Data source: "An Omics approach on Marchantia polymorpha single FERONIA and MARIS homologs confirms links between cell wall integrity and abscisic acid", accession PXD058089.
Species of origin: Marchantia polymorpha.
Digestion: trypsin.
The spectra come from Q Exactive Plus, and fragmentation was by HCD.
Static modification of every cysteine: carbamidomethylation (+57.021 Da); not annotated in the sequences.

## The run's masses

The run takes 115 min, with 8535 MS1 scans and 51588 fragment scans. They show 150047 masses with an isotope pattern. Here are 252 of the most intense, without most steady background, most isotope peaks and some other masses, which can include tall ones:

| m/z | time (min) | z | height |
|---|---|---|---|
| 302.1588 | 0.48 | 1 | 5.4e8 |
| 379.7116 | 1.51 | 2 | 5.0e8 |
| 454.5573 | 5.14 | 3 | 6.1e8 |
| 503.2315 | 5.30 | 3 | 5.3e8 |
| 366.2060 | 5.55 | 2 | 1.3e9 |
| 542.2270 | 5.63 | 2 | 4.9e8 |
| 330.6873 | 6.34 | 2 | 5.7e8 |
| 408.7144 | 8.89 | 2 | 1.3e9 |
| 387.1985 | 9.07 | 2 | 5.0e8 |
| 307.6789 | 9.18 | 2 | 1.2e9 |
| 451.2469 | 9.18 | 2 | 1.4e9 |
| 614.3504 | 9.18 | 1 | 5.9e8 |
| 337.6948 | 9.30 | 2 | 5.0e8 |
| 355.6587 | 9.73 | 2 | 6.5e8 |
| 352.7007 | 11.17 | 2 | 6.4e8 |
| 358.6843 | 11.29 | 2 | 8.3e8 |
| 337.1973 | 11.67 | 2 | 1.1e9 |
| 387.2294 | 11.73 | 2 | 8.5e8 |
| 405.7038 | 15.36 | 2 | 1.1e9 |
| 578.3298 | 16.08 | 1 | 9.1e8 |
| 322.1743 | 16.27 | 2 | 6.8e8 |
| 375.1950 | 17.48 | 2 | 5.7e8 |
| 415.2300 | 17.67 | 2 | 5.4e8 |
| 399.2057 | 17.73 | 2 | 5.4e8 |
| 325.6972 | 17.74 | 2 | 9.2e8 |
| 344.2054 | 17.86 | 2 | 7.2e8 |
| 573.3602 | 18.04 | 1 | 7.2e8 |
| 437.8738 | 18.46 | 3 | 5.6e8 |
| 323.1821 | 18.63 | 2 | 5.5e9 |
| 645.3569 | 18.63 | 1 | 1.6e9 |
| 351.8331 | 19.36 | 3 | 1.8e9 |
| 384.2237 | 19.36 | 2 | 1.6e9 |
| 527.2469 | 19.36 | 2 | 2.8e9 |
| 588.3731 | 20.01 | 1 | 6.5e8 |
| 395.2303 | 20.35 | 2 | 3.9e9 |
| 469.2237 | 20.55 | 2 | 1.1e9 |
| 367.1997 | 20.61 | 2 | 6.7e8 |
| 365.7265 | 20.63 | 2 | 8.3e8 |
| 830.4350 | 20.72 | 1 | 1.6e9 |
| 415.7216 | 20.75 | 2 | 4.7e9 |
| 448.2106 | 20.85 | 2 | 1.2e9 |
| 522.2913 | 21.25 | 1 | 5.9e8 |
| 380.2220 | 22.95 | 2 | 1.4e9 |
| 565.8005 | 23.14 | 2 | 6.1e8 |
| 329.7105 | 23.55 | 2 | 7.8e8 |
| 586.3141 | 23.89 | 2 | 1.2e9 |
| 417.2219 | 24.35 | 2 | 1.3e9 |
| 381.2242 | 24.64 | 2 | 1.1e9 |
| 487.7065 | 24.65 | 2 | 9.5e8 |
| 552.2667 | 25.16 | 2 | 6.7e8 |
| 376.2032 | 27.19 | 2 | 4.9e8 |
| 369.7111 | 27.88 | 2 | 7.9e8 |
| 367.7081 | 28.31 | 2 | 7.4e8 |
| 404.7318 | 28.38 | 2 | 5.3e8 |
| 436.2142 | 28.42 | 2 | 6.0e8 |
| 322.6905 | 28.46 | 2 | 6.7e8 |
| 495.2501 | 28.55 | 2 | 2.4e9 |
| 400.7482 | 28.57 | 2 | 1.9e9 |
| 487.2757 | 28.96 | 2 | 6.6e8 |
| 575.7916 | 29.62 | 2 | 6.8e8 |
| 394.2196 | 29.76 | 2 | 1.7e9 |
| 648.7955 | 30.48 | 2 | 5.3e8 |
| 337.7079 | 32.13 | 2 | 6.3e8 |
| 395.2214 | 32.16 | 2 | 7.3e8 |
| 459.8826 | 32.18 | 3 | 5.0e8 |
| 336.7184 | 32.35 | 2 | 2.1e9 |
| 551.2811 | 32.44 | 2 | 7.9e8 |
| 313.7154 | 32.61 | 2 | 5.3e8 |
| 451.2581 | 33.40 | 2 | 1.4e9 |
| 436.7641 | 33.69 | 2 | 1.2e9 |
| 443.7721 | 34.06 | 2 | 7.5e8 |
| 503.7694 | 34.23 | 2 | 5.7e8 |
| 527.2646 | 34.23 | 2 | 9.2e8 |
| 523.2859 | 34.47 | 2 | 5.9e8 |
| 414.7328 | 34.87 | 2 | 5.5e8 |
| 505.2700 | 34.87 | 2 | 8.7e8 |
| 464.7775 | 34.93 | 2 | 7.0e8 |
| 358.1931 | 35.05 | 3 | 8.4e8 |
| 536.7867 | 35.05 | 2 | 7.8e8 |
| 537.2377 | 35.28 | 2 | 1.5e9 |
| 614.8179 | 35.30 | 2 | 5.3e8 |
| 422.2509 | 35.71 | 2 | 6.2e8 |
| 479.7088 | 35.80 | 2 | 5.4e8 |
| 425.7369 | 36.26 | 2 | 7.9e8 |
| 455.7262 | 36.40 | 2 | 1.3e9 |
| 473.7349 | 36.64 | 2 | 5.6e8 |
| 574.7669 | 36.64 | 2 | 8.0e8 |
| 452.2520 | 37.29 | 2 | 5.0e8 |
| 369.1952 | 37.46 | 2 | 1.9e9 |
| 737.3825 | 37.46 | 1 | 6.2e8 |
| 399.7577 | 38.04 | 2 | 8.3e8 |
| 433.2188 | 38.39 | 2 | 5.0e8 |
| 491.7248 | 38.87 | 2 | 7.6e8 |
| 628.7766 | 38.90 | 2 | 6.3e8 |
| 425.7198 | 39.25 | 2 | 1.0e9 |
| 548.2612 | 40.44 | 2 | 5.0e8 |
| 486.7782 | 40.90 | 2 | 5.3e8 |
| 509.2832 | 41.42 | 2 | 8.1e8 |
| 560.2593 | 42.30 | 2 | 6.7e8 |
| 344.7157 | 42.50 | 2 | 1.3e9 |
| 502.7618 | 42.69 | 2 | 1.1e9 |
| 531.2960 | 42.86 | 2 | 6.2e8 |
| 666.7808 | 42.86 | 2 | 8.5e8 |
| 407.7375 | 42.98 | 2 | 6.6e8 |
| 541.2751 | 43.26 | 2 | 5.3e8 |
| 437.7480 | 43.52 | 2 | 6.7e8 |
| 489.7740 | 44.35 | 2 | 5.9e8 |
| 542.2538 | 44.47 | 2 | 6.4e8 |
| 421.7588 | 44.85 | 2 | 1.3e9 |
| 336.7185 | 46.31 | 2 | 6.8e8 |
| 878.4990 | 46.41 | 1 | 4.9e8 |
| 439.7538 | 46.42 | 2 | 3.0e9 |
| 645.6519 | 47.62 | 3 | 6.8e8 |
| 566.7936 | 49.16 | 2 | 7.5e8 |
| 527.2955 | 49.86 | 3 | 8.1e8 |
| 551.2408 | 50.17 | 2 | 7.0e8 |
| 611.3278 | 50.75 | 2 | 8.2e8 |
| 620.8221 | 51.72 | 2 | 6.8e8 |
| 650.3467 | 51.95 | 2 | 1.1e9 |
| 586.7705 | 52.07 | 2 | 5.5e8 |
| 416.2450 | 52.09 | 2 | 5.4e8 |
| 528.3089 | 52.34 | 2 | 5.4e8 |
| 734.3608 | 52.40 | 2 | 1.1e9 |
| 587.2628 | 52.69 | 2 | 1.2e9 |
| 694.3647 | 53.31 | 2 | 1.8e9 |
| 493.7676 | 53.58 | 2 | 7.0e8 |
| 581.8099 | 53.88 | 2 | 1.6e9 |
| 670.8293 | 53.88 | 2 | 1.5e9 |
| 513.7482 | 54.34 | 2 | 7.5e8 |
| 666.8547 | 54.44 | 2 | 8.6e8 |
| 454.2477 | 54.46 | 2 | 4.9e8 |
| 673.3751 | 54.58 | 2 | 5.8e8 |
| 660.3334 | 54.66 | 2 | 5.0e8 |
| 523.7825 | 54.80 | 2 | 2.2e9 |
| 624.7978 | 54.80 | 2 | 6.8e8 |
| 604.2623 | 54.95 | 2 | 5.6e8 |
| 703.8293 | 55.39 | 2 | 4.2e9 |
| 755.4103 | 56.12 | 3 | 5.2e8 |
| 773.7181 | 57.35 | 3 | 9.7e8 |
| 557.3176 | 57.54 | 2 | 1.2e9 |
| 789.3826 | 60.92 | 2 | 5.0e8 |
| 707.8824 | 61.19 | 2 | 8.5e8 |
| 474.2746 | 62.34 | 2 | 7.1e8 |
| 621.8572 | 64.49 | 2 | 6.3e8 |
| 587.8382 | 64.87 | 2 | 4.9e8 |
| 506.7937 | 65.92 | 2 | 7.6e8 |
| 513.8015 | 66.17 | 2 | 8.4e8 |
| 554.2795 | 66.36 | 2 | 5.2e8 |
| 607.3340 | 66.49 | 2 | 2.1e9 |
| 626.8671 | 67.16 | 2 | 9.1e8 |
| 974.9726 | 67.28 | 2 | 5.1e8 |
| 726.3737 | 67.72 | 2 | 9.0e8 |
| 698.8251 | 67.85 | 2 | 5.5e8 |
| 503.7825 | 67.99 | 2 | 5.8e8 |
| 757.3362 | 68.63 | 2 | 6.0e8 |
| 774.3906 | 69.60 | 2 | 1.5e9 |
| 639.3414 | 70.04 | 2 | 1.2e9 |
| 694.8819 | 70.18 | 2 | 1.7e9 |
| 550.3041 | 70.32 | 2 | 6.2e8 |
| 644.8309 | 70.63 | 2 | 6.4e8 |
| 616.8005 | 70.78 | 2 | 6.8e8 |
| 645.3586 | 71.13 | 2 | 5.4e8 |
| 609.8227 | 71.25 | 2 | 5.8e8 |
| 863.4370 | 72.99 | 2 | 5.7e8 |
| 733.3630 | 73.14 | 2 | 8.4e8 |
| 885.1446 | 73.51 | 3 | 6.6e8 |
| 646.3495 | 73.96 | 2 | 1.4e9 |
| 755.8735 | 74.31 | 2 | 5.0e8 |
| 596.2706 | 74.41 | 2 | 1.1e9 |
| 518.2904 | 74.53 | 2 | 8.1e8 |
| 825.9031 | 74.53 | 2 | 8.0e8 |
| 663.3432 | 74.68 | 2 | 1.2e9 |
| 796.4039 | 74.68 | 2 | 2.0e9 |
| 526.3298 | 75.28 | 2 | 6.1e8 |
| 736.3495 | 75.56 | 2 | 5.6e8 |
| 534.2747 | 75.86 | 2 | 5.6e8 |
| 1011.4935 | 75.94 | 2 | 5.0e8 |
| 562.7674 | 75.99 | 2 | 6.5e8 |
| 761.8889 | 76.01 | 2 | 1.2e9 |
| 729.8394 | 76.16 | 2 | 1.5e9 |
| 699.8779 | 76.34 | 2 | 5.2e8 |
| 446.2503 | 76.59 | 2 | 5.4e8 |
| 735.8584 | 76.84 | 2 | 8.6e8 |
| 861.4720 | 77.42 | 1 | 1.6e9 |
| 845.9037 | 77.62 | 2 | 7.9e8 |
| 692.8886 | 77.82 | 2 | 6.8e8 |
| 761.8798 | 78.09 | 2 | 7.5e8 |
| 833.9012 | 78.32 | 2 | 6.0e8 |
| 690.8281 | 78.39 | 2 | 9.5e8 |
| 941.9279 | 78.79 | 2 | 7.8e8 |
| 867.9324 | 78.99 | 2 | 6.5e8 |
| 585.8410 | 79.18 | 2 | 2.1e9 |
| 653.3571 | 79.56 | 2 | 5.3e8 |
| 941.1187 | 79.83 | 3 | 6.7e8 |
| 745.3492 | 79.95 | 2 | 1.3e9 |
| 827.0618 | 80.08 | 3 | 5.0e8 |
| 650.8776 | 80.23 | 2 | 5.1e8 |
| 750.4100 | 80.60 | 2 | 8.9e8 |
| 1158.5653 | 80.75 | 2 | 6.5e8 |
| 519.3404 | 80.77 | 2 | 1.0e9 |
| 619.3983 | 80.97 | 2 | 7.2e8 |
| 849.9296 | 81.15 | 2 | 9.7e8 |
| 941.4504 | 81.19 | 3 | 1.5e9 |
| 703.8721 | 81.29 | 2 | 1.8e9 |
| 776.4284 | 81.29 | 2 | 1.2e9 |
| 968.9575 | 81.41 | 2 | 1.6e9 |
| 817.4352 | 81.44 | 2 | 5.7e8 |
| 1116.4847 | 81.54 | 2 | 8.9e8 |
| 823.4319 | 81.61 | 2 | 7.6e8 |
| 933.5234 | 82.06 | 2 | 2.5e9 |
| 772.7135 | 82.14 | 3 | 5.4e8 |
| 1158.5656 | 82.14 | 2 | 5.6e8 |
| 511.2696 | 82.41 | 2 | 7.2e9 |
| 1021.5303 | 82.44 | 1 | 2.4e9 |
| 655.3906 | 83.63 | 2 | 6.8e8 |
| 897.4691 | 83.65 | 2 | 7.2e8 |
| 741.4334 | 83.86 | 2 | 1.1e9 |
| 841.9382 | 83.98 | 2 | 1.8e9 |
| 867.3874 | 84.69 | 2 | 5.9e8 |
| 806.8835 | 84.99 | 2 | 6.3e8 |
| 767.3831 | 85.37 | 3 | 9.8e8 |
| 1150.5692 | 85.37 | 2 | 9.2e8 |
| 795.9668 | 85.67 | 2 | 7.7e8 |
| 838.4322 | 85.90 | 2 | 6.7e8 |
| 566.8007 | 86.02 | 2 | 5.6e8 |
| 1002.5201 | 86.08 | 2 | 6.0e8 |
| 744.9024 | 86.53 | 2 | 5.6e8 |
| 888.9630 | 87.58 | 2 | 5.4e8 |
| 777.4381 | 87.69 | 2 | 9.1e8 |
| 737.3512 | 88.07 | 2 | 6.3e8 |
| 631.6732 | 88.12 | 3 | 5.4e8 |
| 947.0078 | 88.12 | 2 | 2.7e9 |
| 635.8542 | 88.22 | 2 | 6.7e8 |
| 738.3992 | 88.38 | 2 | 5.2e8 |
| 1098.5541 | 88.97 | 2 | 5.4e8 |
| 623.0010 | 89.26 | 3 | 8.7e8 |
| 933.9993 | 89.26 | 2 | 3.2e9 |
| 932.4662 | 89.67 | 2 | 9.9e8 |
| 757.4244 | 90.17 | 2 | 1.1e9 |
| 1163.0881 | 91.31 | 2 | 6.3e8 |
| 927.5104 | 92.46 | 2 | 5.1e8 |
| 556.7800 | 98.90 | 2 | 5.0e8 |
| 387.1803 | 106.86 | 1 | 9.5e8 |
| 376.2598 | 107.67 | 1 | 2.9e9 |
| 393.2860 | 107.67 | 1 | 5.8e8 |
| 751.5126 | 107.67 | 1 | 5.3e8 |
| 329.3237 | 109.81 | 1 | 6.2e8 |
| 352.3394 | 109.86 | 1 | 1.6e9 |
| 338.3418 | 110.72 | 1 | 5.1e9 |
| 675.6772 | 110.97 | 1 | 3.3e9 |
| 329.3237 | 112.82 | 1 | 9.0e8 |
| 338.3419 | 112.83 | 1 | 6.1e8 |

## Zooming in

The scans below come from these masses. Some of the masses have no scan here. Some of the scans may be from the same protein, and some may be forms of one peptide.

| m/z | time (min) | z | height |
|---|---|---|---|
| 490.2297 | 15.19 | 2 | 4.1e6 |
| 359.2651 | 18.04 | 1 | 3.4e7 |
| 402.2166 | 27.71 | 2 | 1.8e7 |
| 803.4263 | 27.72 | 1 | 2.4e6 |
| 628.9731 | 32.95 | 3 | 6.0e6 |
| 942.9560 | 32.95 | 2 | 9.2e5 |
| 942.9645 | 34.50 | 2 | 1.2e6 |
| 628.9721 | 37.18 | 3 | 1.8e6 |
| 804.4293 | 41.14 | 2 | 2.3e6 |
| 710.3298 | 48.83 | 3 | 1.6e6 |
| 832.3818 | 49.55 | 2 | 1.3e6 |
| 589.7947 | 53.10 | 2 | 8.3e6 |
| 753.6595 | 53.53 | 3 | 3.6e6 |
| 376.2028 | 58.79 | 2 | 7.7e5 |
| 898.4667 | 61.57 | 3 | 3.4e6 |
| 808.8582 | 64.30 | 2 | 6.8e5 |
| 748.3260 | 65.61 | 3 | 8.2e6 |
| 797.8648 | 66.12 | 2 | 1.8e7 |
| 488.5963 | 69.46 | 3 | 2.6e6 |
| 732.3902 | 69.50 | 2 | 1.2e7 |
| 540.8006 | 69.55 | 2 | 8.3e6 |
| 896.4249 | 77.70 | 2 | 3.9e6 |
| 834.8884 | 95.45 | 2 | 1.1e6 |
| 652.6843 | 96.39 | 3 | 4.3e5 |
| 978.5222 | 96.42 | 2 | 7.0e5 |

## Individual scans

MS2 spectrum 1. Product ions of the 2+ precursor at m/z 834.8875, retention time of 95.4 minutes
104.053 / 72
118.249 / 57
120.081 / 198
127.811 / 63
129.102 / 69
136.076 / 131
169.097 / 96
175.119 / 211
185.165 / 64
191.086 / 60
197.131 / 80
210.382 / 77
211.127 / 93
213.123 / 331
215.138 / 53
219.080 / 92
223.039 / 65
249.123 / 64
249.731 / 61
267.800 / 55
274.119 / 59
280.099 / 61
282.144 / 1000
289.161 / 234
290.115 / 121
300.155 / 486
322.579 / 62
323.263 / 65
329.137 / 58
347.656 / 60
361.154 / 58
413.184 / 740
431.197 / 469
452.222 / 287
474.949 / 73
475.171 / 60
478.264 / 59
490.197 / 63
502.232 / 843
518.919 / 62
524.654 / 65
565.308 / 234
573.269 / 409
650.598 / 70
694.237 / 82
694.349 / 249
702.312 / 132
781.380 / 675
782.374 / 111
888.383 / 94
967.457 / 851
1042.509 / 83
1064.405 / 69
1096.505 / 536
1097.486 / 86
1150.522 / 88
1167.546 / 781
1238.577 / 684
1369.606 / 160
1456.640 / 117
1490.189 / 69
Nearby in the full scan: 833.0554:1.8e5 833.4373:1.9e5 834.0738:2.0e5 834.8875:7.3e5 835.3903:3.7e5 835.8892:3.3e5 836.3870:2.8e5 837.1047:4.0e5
Matches:
* (+42.01)-AVSMAAEWSELYNR	very high
Source protein: Protein VACUOLELESS1 (AXG93_3457s1150, A0A176VZF3)
Fragment matches: immonium M 104.053, immonium Y 136.076, y_1 175.119, internal-SM-28 191.086, b_2 213.123, internal-SM 219.080, internal-WS 274.119, b_3-18 282.144, y_2 289.161, internal-SMA 290.115, b_3 300.155, internal-SMAA 361.154, b_4-18 413.184, b_4 431.197, y_3 452.222, b_5 502.232, y_4 565.308, b_6 573.269, y_5 694.349, b_7 702.312, y_6 781.380, b_8 888.383, y_7 967.457, y_8 1096.505, y_9-17 1150.522, y_9 1167.546, y_10 1238.577, y_11 1369.606, y_12 1456.640

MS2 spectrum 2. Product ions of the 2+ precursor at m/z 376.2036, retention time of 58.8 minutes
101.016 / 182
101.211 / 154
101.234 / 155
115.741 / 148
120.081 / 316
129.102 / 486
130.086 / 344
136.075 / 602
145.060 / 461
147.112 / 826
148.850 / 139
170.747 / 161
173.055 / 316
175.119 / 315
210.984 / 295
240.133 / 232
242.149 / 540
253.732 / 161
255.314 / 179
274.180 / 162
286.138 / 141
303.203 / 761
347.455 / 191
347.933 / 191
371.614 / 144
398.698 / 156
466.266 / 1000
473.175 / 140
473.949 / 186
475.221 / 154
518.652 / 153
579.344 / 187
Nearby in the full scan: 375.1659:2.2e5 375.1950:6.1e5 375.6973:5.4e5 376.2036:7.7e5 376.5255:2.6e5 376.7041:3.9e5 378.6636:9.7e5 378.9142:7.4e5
Matches: none found

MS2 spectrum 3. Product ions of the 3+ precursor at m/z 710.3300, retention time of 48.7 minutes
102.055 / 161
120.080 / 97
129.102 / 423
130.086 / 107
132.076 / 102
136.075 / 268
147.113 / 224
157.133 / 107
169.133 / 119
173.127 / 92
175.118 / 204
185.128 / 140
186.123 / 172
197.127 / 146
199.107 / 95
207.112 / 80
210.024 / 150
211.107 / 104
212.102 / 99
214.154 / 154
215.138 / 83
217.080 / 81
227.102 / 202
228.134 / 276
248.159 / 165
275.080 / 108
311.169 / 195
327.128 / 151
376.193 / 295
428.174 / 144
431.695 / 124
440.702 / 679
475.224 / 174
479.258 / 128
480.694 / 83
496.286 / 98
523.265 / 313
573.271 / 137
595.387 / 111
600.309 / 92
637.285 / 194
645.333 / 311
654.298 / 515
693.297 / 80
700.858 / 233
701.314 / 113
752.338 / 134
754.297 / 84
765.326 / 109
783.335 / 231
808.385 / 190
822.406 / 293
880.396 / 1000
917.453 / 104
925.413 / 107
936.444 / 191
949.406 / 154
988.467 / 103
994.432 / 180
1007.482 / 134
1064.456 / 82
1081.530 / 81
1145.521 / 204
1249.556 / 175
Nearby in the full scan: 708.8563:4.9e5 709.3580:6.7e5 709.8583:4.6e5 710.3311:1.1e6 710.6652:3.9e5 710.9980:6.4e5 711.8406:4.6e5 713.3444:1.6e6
Matches:
* GKPVNPNDPSENPEMFGGSR	very high
Source protein: RIN4 pathogenic type III effector avirulence factor Avr cleavage site domain-containing protein (AXG93_4689s1490, A0A176WMZ1)
Fragment matches: immonium E 102.055, immonium F 120.080, internal-PV-28 169.133, y_1 175.118, b_2 186.123, internal-PV 197.127, internal-PE-28 199.107, internal-NP 212.102, internal-SE 217.080, internal-PE 227.102, internal-PVN 311.169, internal-PND 327.128, y_4 376.193, internal-PSEN 428.174, y_8-18^2 431.695, y_8^2 440.702, b_5-17 479.258, b_5 496.286, y_5 523.265, y_6-17 637.285, y_6 654.298, y_7-18 765.326, y_7 783.335, b_8 822.406, y_8 880.396, b_18-18^2 925.413, b_10-18 988.467, y_9 994.432, b_12 1249.556

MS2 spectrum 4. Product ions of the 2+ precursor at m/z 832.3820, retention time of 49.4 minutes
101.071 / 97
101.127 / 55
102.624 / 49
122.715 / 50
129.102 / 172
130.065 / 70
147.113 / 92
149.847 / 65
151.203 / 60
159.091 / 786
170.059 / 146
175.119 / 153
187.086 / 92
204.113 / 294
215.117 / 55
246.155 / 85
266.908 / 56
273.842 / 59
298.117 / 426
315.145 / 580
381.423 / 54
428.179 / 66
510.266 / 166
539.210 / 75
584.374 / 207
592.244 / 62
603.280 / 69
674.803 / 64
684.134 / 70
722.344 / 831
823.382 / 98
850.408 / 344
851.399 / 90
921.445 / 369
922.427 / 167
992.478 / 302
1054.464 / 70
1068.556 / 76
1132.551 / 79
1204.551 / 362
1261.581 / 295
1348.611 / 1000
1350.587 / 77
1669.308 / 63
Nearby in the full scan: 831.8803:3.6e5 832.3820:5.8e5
Matches:
* WQSGPDAAQPDTYAR as its M+1 isotope	very high
Source protein: J domain-containing protein (AXG93_4101s1200, A0A176VC91)
Fragment matches: immonium Q 101.071, immonium W 159.091, y_1 175.119, y_2 246.155, b_2-17 298.117, b_2 315.145, y_4 510.266, y_13^2 674.803, y_6 722.344, y_7 850.408, y_8 921.445, y_9 992.478, y_11 1204.551, y_12 1261.581, y_13 1348.611

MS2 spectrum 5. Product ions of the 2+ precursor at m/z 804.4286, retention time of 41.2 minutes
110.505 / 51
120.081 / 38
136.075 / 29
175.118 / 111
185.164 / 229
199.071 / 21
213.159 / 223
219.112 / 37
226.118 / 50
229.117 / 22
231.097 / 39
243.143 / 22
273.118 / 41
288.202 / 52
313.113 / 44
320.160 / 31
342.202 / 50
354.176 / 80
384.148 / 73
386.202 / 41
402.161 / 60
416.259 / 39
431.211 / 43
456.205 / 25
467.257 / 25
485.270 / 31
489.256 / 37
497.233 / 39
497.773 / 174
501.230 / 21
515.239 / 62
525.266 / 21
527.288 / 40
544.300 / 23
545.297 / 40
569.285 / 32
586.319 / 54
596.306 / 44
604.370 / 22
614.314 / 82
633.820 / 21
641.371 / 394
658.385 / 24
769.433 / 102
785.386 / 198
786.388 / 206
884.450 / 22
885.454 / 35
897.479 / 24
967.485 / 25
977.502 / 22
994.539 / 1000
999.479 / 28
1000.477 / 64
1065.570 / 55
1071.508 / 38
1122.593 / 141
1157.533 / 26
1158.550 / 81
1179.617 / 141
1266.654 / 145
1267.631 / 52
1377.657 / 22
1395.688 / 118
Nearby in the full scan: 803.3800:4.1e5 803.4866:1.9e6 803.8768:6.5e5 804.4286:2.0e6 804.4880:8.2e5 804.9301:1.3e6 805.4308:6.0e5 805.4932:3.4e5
Matches:
* LVESGGAPQQPQQIR	very high
Source protein: Cation efflux protein cytoplasmic domain-containing protein (AXG93_1617s1160, A0A176W7Y2)
Fragment matches: y_1 175.118, a_2 185.164, b_2 213.159, internal-PQ 226.118, internal-VE 229.117, internal-SGGA 273.118, y_2 288.202, b_3 342.202, internal-PQQ 354.176, y_3 416.259, internal-PQQI 467.257, y_8-17^2 489.256, y_8^2 497.773, b_6-18 525.266, y_4-17 527.288, a_7 586.319, b_7-18 596.306, b_7 614.314, y_12^2 633.820, y_5 641.371, y_6 769.433, y_7 897.479, b_10 967.485, y_8-17 977.502, y_8 994.539, y_9 1065.570, y_10 1122.593, y_11 1179.617, y_12 1266.654, y_13 1395.688
Looks chimeric with: FATESADVPAQQGER [z=2] - b_2 219.112, b_3 320.160, y_7 785.386, y_8 884.450, y_9 999.479

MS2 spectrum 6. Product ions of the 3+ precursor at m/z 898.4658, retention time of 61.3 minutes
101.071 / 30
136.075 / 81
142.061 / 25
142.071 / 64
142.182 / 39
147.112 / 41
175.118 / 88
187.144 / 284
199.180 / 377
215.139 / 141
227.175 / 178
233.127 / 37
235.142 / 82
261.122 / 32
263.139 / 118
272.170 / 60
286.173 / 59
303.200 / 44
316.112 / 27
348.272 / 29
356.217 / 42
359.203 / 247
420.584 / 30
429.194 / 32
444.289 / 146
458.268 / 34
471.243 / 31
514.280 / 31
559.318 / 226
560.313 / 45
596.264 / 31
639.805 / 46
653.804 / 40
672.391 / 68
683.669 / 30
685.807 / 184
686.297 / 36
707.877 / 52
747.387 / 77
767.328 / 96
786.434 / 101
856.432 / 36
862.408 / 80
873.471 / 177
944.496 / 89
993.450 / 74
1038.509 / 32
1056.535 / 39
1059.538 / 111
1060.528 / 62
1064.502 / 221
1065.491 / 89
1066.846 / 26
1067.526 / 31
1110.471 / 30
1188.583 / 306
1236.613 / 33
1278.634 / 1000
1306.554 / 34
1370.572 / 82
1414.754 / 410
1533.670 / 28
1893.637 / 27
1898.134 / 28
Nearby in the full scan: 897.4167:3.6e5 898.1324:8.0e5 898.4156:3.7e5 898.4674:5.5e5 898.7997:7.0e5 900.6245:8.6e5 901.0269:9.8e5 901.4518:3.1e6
Matches: unknown

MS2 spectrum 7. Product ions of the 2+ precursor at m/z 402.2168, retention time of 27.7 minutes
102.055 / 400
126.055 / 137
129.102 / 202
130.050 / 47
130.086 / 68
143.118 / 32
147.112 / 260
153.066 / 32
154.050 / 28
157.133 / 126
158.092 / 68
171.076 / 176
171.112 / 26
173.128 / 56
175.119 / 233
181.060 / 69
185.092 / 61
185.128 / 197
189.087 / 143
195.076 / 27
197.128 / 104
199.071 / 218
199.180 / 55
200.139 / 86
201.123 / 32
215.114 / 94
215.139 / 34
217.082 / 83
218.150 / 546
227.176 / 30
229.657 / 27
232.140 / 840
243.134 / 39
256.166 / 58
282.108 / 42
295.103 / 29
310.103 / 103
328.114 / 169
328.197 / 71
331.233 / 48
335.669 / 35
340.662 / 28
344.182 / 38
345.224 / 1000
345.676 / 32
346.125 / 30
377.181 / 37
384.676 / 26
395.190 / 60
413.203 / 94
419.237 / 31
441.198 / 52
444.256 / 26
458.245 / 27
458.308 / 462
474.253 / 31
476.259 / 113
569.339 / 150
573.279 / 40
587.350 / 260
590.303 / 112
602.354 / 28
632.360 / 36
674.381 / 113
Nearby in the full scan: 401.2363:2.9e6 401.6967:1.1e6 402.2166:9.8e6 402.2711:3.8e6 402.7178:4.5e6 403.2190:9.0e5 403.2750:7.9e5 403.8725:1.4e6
Matches:
* ESEILGR	very high
Source protein: Protein VACUOLELESS1 (AXG93_3457s1150, A0A176VZF3)
Fragment matches: a_1 102.055, internal-LG-28 143.118, y_1-17 158.092, internal-LG 171.112, y_1 175.119, a_2 189.087, b_2-18 199.071, internal-IL-28 199.180, y_2-17 215.114, internal-EI-28 215.139, b_2 217.082, internal-IL 227.176, y_4^2 229.657, y_2 232.140, internal-EI 243.134, b_3-18 328.114, y_3-17 328.197, y_3 345.224, b_3 346.125, b_4-18 441.198, y_4 458.308, y_5-18 569.339, y_5 587.350, y_6 674.381

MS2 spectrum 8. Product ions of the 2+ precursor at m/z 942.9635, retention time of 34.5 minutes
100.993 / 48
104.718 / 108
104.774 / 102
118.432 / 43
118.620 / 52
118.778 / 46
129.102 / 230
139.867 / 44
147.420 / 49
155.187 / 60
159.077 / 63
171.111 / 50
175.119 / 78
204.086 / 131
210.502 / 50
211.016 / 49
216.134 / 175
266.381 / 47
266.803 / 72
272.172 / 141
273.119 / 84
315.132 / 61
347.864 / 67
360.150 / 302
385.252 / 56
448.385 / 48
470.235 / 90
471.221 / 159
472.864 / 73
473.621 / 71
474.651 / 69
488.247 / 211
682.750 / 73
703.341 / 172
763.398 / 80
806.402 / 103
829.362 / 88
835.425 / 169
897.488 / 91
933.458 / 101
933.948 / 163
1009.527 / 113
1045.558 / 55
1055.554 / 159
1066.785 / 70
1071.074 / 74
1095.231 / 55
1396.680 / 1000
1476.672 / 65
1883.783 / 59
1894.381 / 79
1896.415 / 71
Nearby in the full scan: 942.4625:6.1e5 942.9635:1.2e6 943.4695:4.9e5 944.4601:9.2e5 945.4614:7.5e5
Matches:
* TGNSKPEDSAQNGAAALPR as its M+1 isotope	very high
Source protein: RIN4 pathogenic type III effector avirulence factor Avr cleavage site domain-containing protein (AXG93_4689s1490, A0A176WMZ1)
Fragment matches: b_2 159.077, y_1 175.119, internal-SK 216.134, y_2 272.172, b_3 273.119, b_4 360.150, y_3 385.252, b_5-18 470.235, b_5-17 471.221, b_5 488.247, y_16^2 806.402, b_8 829.362, y_9 897.488, prec-18^2 933.458, prec-17^2 933.948, y_11 1055.554, y_14 1396.680

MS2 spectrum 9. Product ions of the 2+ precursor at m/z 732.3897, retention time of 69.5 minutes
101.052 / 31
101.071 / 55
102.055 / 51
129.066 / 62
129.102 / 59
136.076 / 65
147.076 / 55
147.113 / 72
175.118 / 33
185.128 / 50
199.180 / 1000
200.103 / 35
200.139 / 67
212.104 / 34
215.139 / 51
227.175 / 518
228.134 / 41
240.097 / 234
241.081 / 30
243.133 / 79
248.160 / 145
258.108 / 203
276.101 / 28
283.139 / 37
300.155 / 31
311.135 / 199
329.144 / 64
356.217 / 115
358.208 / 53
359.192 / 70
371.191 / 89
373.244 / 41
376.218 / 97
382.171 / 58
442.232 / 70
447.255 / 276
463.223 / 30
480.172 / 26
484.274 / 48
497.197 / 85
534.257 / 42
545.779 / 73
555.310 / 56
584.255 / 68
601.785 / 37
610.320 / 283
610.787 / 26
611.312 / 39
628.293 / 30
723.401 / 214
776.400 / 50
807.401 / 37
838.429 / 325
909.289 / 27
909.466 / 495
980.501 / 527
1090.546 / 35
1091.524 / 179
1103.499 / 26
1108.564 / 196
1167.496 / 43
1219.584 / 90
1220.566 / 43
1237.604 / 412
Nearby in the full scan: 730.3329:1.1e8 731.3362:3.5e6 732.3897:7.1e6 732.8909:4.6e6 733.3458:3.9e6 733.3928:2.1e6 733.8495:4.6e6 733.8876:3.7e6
Matches:
* LIEQAADLYAQTK	very high
Source protein: Protein VACUOLELESS1 (AXG93_3457s1150, A0A176VZF3)
Fragment matches: immonium Q 101.071, immonium E 102.055, y_1-18 129.102, immonium Y 136.076, y_1 147.113, a_2 199.180, internal-QA 200.103, internal-IE-28 215.139, b_2 227.175, internal-EQ-18 240.097, internal-IE 243.133, y_2 248.160, internal-EQ 258.108, internal-ADL 300.155, internal-EQA-18 311.135, internal-EQA 329.144, b_3 356.217, y_3-18 358.208, y_3-17 359.192, internal-IEQ 371.191, y_3 376.218, internal-IEQA 442.232, y_4 447.255, b_4 484.274, y_10-18^2 545.779, b_5 555.310, y_5 610.320, y_11-17^2 610.787, y_6 723.401, y_7 838.429, y_8 909.466, y_9 980.501, y_10-18 1090.546, y_10-17 1091.524, y_10 1108.564, y_11-18 1219.584, y_11-17 1220.566, y_11 1237.604

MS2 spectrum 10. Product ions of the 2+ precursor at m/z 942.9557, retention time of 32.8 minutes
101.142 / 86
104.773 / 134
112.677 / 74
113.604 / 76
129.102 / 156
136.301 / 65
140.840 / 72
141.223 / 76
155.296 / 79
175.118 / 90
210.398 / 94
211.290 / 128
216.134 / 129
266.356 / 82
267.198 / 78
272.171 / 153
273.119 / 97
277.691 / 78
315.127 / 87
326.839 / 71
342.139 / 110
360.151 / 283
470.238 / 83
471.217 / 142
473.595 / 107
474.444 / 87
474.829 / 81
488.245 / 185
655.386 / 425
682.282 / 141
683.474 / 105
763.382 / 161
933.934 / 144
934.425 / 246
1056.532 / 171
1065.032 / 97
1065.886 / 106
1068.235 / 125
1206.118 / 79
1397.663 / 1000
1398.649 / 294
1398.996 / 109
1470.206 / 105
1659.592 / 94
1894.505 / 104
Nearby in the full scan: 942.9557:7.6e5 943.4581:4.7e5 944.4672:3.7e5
Matches:
* TGNSKPEDSAQN(+0.98)GAAALPR	high
Source protein: RIN4 pathogenic type III effector avirulence factor Avr cleavage site domain-containing protein (AXG93_4689s1490, A0A176WMZ1)
Fragment matches: y_1 175.118, internal-SK 216.134, y_2 272.171, b_3 273.119, internal-AQN(+0.98) 315.127, b_4-18 342.139, b_4 360.151, b_5-18 470.238, b_5-17 471.217, b_5 488.245, y_7 655.386, y_15^2 763.382, y_11 1056.532, y_14 1397.663

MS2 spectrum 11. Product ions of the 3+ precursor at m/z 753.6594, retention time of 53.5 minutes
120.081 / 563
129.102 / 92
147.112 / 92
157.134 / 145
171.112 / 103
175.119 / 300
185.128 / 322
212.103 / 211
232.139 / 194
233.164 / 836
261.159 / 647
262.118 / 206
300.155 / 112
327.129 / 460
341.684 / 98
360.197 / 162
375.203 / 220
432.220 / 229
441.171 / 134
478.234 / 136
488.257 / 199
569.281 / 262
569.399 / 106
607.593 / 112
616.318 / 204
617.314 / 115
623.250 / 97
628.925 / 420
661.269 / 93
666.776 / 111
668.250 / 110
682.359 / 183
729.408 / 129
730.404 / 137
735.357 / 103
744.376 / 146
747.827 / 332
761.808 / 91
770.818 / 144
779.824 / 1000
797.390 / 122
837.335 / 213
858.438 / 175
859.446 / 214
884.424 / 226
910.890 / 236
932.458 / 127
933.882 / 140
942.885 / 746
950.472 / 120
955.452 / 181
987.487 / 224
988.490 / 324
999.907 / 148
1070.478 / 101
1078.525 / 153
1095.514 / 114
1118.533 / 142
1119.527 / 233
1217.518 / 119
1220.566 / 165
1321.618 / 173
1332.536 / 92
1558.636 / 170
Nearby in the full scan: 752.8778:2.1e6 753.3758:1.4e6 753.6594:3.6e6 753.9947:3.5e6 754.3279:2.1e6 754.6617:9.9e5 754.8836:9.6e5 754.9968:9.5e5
Matches:
* IFNPNDPEDM(+15.99)DASDLHQER	very high
Source protein: RIN4 pathogenic type III effector avirulence factor Avr cleavage site domain-containing protein (AXG93_4689s1490, A0A176WMZ1)
Fragment matches: immonium F 120.081, y_1 175.119, internal-NP 212.103, a_2 233.164, b_2 261.159, internal-FN 262.118, internal-PND 327.129, y_5^2 341.684, b_3 375.203, y_3 432.220, internal-NPND 441.171, y_8^2 478.234, y_4 569.281, y_16^3 628.925, y_11^2 666.776, internal-PNDPED 668.250, y_5 682.359, y_13-64^2 747.827, y_13-18^2 770.818, y_13^2 779.824, y_6 797.390, y_14^2 837.335, y_7 884.424, y_16-64^2 910.890, y_16-18^2 933.882, y_16^2 942.885, y_8 955.452, y_17^2 999.907, y_9 1070.478, y_10 1217.518, y_11 1332.536, y_13 1558.636
Looks chimeric with: IATTMEELQQQGR [z=2] - b_2 185.128, y_2 232.139, y_3 360.197, y_4 488.257, y_5 616.318, y_7 858.438, y_8 987.487

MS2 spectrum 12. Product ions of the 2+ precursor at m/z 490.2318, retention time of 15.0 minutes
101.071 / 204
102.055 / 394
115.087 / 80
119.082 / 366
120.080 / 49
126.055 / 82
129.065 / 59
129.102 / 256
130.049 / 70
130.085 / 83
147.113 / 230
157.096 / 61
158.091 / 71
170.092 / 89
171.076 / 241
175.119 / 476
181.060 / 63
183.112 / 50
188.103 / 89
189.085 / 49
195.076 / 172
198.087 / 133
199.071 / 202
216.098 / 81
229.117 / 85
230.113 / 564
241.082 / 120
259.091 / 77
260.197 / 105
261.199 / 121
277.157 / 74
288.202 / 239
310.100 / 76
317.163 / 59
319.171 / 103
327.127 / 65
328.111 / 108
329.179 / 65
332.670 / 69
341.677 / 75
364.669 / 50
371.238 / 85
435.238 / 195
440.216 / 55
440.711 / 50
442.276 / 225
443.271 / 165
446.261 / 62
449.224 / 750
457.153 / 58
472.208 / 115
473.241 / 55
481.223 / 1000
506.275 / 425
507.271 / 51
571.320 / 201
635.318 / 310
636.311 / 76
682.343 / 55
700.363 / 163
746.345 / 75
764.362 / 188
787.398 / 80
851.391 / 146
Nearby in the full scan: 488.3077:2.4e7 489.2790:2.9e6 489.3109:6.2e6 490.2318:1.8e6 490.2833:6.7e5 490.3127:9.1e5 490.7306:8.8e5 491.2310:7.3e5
Matches:
* QSEEAM(+15.99)IR	very high
Source protein: glutamate--tRNA ligase (AXG93_1923s1220, A0A176VFJ1)
Fragment matches: a_1 101.071, immonium E 102.055, y_1-17 158.091, y_1 175.119, a_2 188.103, b_2-18 198.087, b_2-17 199.071, b_2 216.098, y_2 288.202, b_3-18 327.127, b_3-17 328.111, y_3-64 371.238, y_3 435.238, y_4-64 442.276, b_4-17 457.153, prec-18^2 481.223, y_4 506.275, y_5-64 571.320, y_5 635.318, y_6-64 700.363, y_6-18 746.345, y_6 764.362, y_7-64 787.398, y_7 851.391

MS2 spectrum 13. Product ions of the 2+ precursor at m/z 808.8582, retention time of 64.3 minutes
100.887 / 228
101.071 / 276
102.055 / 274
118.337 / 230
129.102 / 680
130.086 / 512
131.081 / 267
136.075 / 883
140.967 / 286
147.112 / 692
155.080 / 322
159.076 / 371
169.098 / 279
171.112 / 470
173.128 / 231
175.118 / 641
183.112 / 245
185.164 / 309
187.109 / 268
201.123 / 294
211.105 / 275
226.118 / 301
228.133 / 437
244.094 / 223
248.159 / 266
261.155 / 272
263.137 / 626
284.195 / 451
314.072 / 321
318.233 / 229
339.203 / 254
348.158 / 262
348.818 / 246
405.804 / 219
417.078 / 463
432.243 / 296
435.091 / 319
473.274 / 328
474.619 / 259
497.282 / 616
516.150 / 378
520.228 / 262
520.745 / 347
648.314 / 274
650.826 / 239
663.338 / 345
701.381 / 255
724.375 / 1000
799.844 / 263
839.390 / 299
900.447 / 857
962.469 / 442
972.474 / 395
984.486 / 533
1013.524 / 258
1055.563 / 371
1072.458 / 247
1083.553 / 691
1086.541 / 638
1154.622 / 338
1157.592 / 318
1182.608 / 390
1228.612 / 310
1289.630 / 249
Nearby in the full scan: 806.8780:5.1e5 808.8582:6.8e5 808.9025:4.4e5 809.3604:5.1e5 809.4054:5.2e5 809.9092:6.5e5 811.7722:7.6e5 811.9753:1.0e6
Matches: no reliable match

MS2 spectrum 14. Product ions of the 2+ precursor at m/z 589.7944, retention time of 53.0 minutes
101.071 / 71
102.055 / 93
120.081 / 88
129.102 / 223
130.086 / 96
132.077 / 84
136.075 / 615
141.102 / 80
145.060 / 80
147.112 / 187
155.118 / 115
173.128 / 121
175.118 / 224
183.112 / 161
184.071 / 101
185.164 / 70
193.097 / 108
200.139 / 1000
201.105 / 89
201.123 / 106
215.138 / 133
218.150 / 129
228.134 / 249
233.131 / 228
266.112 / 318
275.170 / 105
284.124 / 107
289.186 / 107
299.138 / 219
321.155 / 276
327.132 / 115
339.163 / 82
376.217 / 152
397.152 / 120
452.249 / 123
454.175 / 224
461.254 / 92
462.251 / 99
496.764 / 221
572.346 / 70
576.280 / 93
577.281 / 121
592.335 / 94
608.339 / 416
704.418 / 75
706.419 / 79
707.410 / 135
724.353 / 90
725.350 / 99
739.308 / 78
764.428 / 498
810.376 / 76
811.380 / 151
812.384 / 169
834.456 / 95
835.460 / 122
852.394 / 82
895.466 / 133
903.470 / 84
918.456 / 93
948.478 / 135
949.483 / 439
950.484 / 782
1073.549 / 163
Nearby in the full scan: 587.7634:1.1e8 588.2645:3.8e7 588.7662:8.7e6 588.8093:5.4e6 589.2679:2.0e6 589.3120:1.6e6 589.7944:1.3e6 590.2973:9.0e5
Matches:
* EGPMGVGVYAAK	high
Source protein: SET domain-containing protein (Mp_7g10810, A0AAF6BY81)
Fragment matches: a_1 102.055, y_1-18 129.102, y_1-17 130.086, immonium Y 136.075, y_1 147.112, y_2-18 200.139, y_2-17 201.123, y_2 218.150, b_3-18 266.112, b_3 284.124, y_3 289.186, b_4-18 397.152, y_4 452.249, b_5-18 454.175, y_10^2 496.764, y_6 608.339, y_7 707.410, y_8 764.428, y_9 895.466

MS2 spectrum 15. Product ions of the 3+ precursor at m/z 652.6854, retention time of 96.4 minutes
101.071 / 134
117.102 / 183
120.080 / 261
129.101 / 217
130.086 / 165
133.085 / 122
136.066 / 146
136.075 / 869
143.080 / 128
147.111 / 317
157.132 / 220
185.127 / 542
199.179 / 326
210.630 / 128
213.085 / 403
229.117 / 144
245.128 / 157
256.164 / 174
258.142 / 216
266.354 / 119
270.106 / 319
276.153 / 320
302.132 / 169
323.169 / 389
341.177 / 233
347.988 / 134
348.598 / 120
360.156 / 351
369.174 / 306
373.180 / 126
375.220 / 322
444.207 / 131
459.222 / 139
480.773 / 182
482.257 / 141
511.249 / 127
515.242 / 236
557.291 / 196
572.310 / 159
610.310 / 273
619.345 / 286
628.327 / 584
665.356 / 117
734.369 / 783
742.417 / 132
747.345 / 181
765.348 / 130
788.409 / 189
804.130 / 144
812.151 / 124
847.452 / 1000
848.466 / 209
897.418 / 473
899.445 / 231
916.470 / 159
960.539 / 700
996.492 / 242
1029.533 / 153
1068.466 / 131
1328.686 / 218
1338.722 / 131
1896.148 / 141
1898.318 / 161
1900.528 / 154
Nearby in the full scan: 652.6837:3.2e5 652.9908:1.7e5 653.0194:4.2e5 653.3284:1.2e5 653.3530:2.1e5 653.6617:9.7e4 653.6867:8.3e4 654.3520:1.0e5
Matches:
* IAAASDVPDGVLLDMLVEK	very high
Source protein: Protein VACUOLELESS1 (AXG93_3457s1150, A0A176VZF3)
Fragment matches: y_1-18 129.101, y_1-17 130.086, internal-AA 143.080, y_1 147.111, a_2 157.132, b_2 185.127, internal-PD 213.085, internal-LD 229.117, internal-ML 245.128, b_3 256.164, y_2-18 258.142, internal-PDG 270.106, y_2 276.153, internal-SDV 302.132, internal-LDM 360.156, internal-VPDG 369.174, y_3 375.220, internal-DMLV 459.222, y_8^2 480.773, internal-PDGVL 482.257, b_6-18 511.249, b_7-18 610.310, y_5 619.345, b_7 628.327, y_6 734.369, y_7 847.452, b_10 897.418, y_8 960.539, b_11 996.492

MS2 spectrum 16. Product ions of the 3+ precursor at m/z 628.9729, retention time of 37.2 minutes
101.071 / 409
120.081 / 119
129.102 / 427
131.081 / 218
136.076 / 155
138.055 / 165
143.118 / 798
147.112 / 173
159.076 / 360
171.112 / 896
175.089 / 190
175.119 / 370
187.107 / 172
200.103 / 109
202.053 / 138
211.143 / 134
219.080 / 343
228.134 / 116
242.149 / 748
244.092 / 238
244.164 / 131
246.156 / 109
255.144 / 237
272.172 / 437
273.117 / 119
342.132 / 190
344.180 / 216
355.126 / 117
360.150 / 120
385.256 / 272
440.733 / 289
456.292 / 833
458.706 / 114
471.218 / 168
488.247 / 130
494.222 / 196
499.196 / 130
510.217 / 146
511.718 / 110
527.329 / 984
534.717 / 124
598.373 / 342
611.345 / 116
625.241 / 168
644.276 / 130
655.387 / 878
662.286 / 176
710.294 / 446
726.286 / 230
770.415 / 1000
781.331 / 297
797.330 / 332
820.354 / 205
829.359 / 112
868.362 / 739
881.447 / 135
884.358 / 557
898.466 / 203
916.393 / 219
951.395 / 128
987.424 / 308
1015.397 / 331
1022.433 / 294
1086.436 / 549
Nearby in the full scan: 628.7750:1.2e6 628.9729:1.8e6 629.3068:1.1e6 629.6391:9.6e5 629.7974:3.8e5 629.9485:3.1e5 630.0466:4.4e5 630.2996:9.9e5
Same neutral mass as scan 10, in a different charge state, but 4 min later. Recurring here: that scan's b_3, b_4, b_5, y_1, y_2 and y_7.
Matches:
* TGNSKPEDSAQN(+0.98)GAAALPR	very high
Source protein: RIN4 pathogenic type III effector avirulence factor Avr cleavage site domain-containing protein (AXG93_4689s1490, A0A176WMZ1)
Fragment matches: immonium Q 101.071, a_2 131.081, b_2 159.076, y_1 175.119, internal-AQ 200.103, internal-LP 211.143, internal-QN(+0.98) 244.092, y_2-17 255.144, y_2 272.172, b_3 273.117, internal-PED 342.132, b_4 360.150, y_3 385.256, y_4 456.292, b_9^2 458.706, b_5-17 471.218, b_5 488.247, b_10^2 494.222, y_5 527.329, y_6 598.373, b_13^2 644.276, y_7 655.387, y_8 770.415, b_8 829.359, y_9-17 881.447, y_9 898.466, b_9 916.393, b_10 987.424

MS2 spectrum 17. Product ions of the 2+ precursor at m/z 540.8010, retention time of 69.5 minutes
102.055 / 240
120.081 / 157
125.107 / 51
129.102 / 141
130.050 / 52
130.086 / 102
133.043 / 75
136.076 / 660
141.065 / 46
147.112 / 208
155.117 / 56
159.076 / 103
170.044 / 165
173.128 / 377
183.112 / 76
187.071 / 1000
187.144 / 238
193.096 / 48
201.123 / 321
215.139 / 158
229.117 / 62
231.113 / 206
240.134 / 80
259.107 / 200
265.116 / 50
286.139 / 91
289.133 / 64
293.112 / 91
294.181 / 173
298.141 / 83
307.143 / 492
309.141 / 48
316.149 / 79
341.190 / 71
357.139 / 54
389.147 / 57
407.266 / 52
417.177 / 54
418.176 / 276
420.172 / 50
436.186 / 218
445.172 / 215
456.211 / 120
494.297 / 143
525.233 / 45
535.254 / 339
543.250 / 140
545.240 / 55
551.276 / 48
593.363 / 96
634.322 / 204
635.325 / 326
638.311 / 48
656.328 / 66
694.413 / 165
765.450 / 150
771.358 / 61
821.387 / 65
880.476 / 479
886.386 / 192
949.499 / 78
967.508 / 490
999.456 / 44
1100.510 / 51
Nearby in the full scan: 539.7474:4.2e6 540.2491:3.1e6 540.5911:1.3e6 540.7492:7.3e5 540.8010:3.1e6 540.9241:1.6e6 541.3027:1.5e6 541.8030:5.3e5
Matches:
* LSDATVSIFK	very high
Source protein: Protein VACUOLELESS1 (AXG93_3457s1150, A0A176VZF3)
Fragment matches: immonium F 120.081, y_1-18 129.102, y_1-17 130.086, y_1 147.112, a_2 173.128, b_2-18 183.112, b_2 201.123, y_2 294.181, b_3-18 298.141, b_3 316.149, y_3 407.266, y_4 494.297, y_5 593.363, b_7-18 656.328, y_6 694.413, y_7 765.450, y_8 880.476, y_9-18 949.499, y_9 967.508
Looks chimeric with: GGYEITIDDISDGHK [z=3] - y_3 341.190, y_5 543.250, y_7 771.358, y_8 886.386

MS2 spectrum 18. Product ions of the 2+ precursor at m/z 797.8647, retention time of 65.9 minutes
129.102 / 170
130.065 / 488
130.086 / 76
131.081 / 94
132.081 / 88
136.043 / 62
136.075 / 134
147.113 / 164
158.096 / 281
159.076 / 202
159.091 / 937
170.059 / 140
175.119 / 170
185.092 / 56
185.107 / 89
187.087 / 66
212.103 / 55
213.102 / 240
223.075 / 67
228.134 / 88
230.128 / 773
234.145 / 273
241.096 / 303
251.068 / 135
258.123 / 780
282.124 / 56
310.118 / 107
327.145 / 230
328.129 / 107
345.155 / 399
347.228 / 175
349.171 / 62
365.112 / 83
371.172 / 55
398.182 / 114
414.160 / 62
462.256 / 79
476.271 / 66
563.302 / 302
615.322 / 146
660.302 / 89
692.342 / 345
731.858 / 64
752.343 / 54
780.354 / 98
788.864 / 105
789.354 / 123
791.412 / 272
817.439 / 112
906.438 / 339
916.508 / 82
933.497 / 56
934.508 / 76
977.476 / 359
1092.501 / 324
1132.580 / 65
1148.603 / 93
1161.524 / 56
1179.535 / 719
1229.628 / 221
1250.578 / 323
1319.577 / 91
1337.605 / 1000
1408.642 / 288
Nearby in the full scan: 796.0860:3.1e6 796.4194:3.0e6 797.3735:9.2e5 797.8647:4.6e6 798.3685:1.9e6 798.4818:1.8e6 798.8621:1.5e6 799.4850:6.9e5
Matches:
* WASASDADVESELSK	very high
Source protein: glutamate--tRNA ligase (AXG93_1923s1220, A0A176VFJ1)
Fragment matches: y_1-18 129.102, y_1-17 130.086, internal-AS-28 131.081, y_1 147.113, internal-AS 159.076, immonium W 159.091, a_2 230.128, y_2 234.145, b_2 258.123, b_3-18 327.145, b_3 345.155, y_3 347.228, b_4-18 398.182, y_4 476.271, y_5 563.302, y_13-18^2 660.302, y_6 692.342, prec-18^2 788.864, prec-17^2 789.354, y_7 791.412, y_8 906.438, y_9 977.476, y_10 1092.501, y_11-18 1161.524, y_11 1179.535, y_12 1250.578, y_13 1337.605, y_14 1408.642

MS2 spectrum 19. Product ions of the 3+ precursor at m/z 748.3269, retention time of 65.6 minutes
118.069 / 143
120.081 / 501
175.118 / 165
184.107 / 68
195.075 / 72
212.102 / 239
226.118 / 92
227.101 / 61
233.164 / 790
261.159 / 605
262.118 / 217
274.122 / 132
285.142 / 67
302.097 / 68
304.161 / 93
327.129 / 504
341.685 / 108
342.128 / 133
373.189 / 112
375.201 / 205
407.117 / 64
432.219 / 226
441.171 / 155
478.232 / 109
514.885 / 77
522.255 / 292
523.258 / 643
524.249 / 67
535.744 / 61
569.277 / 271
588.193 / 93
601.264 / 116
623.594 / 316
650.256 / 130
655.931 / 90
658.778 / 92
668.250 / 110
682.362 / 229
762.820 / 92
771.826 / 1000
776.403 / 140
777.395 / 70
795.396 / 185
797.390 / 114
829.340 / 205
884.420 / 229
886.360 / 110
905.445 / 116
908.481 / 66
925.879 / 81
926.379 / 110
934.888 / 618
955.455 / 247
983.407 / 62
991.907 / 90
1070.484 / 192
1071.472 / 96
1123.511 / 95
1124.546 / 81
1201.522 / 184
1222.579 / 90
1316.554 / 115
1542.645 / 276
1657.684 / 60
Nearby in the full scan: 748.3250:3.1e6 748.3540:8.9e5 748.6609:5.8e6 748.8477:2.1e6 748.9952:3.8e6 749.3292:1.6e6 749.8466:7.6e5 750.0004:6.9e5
Relative to scan 11, this peptide measures about 16.00 Da lighter. Recurring here: that scan's y_4, y_5, y_5^2, y_6, y_7, y_8, y_8^2 and y_9. Moved by the same mass, divided by the ion's charge: scan 11's y_10 to 1201.522, y_11 to 1316.554, y_11^2 to 658.778, y_13 to 1542.645, y_13^2 to 771.826.
Matches:
* IFNPNDPEDMDASDLHQER	very high
Source protein: RIN4 pathogenic type III effector avirulence factor Avr cleavage site domain-containing protein (AXG93_4689s1490, A0A176WMZ1)
Fragment matches: immonium F 120.081, y_1 175.118, internal-NP-28 184.107, internal-NP 212.102, internal-PE 227.101, a_2 233.164, b_2 261.159, internal-FN 262.118, y_4^2 285.142, y_2 304.161, internal-PND 327.129, y_5^2 341.685, internal-DPE 342.128, b_3 375.201, y_3 432.219, internal-NPND 441.171, y_8^2 478.232, y_9^2 535.744, y_4 569.277, internal-PEDMD 588.193, y_10^2 601.264, y_16^3 623.594, y_11^2 658.778, internal-PNDPED 668.250, y_5 682.362, y_13-18^2 762.820, y_13^2 771.826, y_6 797.390, y_14^2 829.340, y_7 884.420, y_15^2 886.360, y_16-18^2 925.879, y_16-17^2 926.379, y_16^2 934.888, y_8 955.455, y_17^2 991.907, y_9 1070.484, y_10 1201.522, y_11 1316.554, y_13 1542.645, y_14 1657.684
Looks chimeric with: GEDADTLGLTGYER [z=2] - b_3 302.097, y_4 524.249, y_7 795.396, y_8 908.481

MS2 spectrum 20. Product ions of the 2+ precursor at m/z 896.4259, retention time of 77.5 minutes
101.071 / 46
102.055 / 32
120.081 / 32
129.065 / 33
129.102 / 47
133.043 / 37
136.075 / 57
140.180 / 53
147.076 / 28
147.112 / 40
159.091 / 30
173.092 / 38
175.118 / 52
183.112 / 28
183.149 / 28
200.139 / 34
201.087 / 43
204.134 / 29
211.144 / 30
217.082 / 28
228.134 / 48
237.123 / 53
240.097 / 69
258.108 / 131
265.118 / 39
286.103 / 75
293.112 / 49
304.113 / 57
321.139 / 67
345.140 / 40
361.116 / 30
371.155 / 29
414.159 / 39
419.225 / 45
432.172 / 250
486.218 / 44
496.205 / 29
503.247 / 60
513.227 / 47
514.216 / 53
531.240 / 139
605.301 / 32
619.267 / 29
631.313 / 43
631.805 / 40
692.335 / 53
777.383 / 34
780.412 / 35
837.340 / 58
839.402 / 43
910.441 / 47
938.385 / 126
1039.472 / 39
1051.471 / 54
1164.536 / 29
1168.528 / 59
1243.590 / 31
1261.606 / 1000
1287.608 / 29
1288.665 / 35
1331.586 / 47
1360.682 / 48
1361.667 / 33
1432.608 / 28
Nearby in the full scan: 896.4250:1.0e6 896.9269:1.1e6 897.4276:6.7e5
Matches:
* SSEQVPLLTSMGEEER	very high
Source protein: Protein VACUOLELESS1 (AXG93_3457s1150, A0A176VZF3)
Fragment matches: immonium Q 101.071, immonium E 102.055, a_2 147.076, y_1 175.118, internal-PL-28 183.149, internal-QV-28 200.139, internal-PL 211.144, internal-SE 217.082, internal-QV 228.134, internal-EQ-18 240.097, internal-EQ 258.108, b_3-18 286.103, b_3 304.113, internal-SEQ 345.140, b_4-18 414.159, b_4 432.172, a_5 503.247, b_5-18 513.227, b_5-17 514.216, b_5 531.240, y_5 619.267, y_11^2 631.313, y_7 837.340, y_8 938.385, y_9 1051.471, y_11-18 1243.590, y_11 1261.606, y_12 1360.682

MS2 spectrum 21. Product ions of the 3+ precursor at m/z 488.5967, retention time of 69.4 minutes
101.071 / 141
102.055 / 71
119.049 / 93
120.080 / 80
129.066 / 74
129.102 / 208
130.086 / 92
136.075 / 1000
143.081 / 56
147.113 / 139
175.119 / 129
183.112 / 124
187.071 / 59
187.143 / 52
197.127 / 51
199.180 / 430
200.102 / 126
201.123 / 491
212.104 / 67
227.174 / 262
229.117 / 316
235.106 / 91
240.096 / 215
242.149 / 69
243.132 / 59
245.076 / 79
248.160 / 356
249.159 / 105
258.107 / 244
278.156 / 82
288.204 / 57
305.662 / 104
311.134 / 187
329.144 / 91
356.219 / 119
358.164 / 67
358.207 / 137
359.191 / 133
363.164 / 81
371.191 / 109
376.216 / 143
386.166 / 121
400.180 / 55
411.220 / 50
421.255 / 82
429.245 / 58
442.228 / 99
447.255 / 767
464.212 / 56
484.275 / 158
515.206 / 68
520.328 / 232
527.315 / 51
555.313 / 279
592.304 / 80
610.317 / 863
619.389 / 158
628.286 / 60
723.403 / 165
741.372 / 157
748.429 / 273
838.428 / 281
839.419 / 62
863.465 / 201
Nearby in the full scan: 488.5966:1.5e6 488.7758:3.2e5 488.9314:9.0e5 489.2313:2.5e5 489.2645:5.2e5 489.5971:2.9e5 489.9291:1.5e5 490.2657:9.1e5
The same neutral mass as scan 9, in a different charge state and at about the same time. The peaks in common include scan 9's b_5, y_1, y_2, y_3, y_4, y_5, y_6 and y_7.
Matches:
* LIEQAADLYAQTK	very high
Source protein: Protein VACUOLELESS1 (AXG93_3457s1150, A0A176VZF3)
Fragment matches: immonium Q 101.071, immonium E 102.055, y_1-18 129.102, y_1-17 130.086, immonium Y 136.075, internal-AA 143.081, y_1 147.113, internal-AD 187.071, a_2 199.180, internal-QA 200.102, internal-DL-28 201.123, b_2 227.174, internal-DL 229.117, internal-YA 235.106, internal-EQ-18 240.096, internal-IE 243.132, y_2 248.160, internal-EQ 258.107, y_5^2 305.662, internal-EQA-18 311.134, internal-EQA 329.144, b_3 356.219, y_3-18 358.207, y_3-17 359.191, internal-YAQ 363.164, internal-IEQ 371.191, y_3 376.216, internal-QAAD 386.166, internal-EQAA 400.180, y_4-18 429.245, internal-IEQA 442.228, y_4 447.255, internal-YAQT 464.212, b_4 484.275, a_5 527.315, b_5 555.313, y_5-18 592.304, y_5 610.317, y_6 723.403, b_7 741.372, y_7 838.428

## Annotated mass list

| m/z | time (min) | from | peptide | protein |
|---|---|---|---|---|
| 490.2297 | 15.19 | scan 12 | QSEEAM(+15.99)IR | glutamate--tRNA ligase (A0A176VFJ1) |
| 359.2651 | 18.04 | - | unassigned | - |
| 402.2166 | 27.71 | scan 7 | ESEILGR | Protein VACUOLELESS1 (A0A176VZF3) |
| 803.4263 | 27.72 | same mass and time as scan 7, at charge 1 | ESEILGR | Protein VACUOLELESS1 (A0A176VZF3) |
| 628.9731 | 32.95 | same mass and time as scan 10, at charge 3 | TGNSKPEDSAQN(+0.98)GAAALPR | RIN4 pathogenic type III effector avirulence factor Avr cleavage site domain-containing protein (A0A176WMZ1) |
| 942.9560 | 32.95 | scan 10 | TGNSKPEDSAQN(+0.98)GAAALPR | RIN4 pathogenic type III effector avirulence factor Avr cleavage site domain-containing protein (A0A176WMZ1) |
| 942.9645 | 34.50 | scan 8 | TGNSKPEDSAQNGAAALPR as its M+1 isotope | RIN4 pathogenic type III effector avirulence factor Avr cleavage site domain-containing protein (A0A176WMZ1) |
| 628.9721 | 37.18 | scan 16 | TGNSKPEDSAQN(+0.98)GAAALPR | RIN4 pathogenic type III effector avirulence factor Avr cleavage site domain-containing protein (A0A176WMZ1) |
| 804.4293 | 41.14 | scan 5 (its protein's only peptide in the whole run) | LVESGGAPQQPQQIR | Cation efflux protein cytoplasmic domain-containing protein (A0A176W7Y2) (rests on one peptide) |
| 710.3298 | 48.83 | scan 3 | GKPVNPNDPSENPEMFGGSR | RIN4 pathogenic type III effector avirulence factor Avr cleavage site domain-containing protein (A0A176WMZ1) |
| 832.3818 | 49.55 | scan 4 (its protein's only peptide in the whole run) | WQSGPDAAQPDTYAR as its M+1 isotope | J domain-containing protein (A0A176VC91) (rests on one peptide) |
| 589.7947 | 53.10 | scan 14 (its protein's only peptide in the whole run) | EGPMGVGVYAAK | SET domain-containing protein (A0AAF6BY81) (rests on one peptide) |
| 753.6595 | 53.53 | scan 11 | IFNPNDPEDM(+15.99)DASDLHQER | RIN4 pathogenic type III effector avirulence factor Avr cleavage site domain-containing protein (A0A176WMZ1) |
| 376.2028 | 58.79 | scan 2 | unassigned | - |
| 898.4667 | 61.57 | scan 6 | unassigned | - |
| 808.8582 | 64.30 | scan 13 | unassigned | - |
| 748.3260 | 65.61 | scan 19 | IFNPNDPEDMDASDLHQER | RIN4 pathogenic type III effector avirulence factor Avr cleavage site domain-containing protein (A0A176WMZ1) |
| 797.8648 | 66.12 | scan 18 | WASASDADVESELSK | glutamate--tRNA ligase (A0A176VFJ1) |
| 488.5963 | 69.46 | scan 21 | LIEQAADLYAQTK | Protein VACUOLELESS1 (A0A176VZF3) |
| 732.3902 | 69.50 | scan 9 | LIEQAADLYAQTK | Protein VACUOLELESS1 (A0A176VZF3) |
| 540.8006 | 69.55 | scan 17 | LSDATVSIFK | Protein VACUOLELESS1 (A0A176VZF3) |
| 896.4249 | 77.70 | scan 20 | SSEQVPLLTSMGEEER | Protein VACUOLELESS1 (A0A176VZF3) |
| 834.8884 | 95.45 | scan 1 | (+42.01)-AVSMAAEWSELYNR | Protein VACUOLELESS1 (A0A176VZF3) |
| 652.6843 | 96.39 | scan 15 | IAAASDVPDGVLLDMLVEK | Protein VACUOLELESS1 (A0A176VZF3) |
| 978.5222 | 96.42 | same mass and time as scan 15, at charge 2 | IAAASDVPDGVLLDMLVEK | Protein VACUOLELESS1 (A0A176VZF3) |

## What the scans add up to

- Scans 1, 7, 9, 15, 17, 20 and 21: 6 peptides of Protein VACUOLELESS1 (AXG93_3457s1150, A0A176VZF3). These scans cover residues 129-142, 450-459, 607-625, 660-675, 776-788 and 972-978 of its 1006 residues.
- Scans 3, 8, 10, 11, 16 and 19: 3 peptides of RIN4 pathogenic type III effector avirulence factor Avr cleavage site domain-containing protein (AXG93_4689s1490, A0A176WMZ1). These scans cover residues 33-52, 62-80 and 221-239 of its 425 residues.
- Scans 12 and 18: 2 peptides of glutamate--tRNA ligase (AXG93_1923s1220, A0A176VFJ1). These scans cover residues 144-151 and 225-239 of its 611 residues.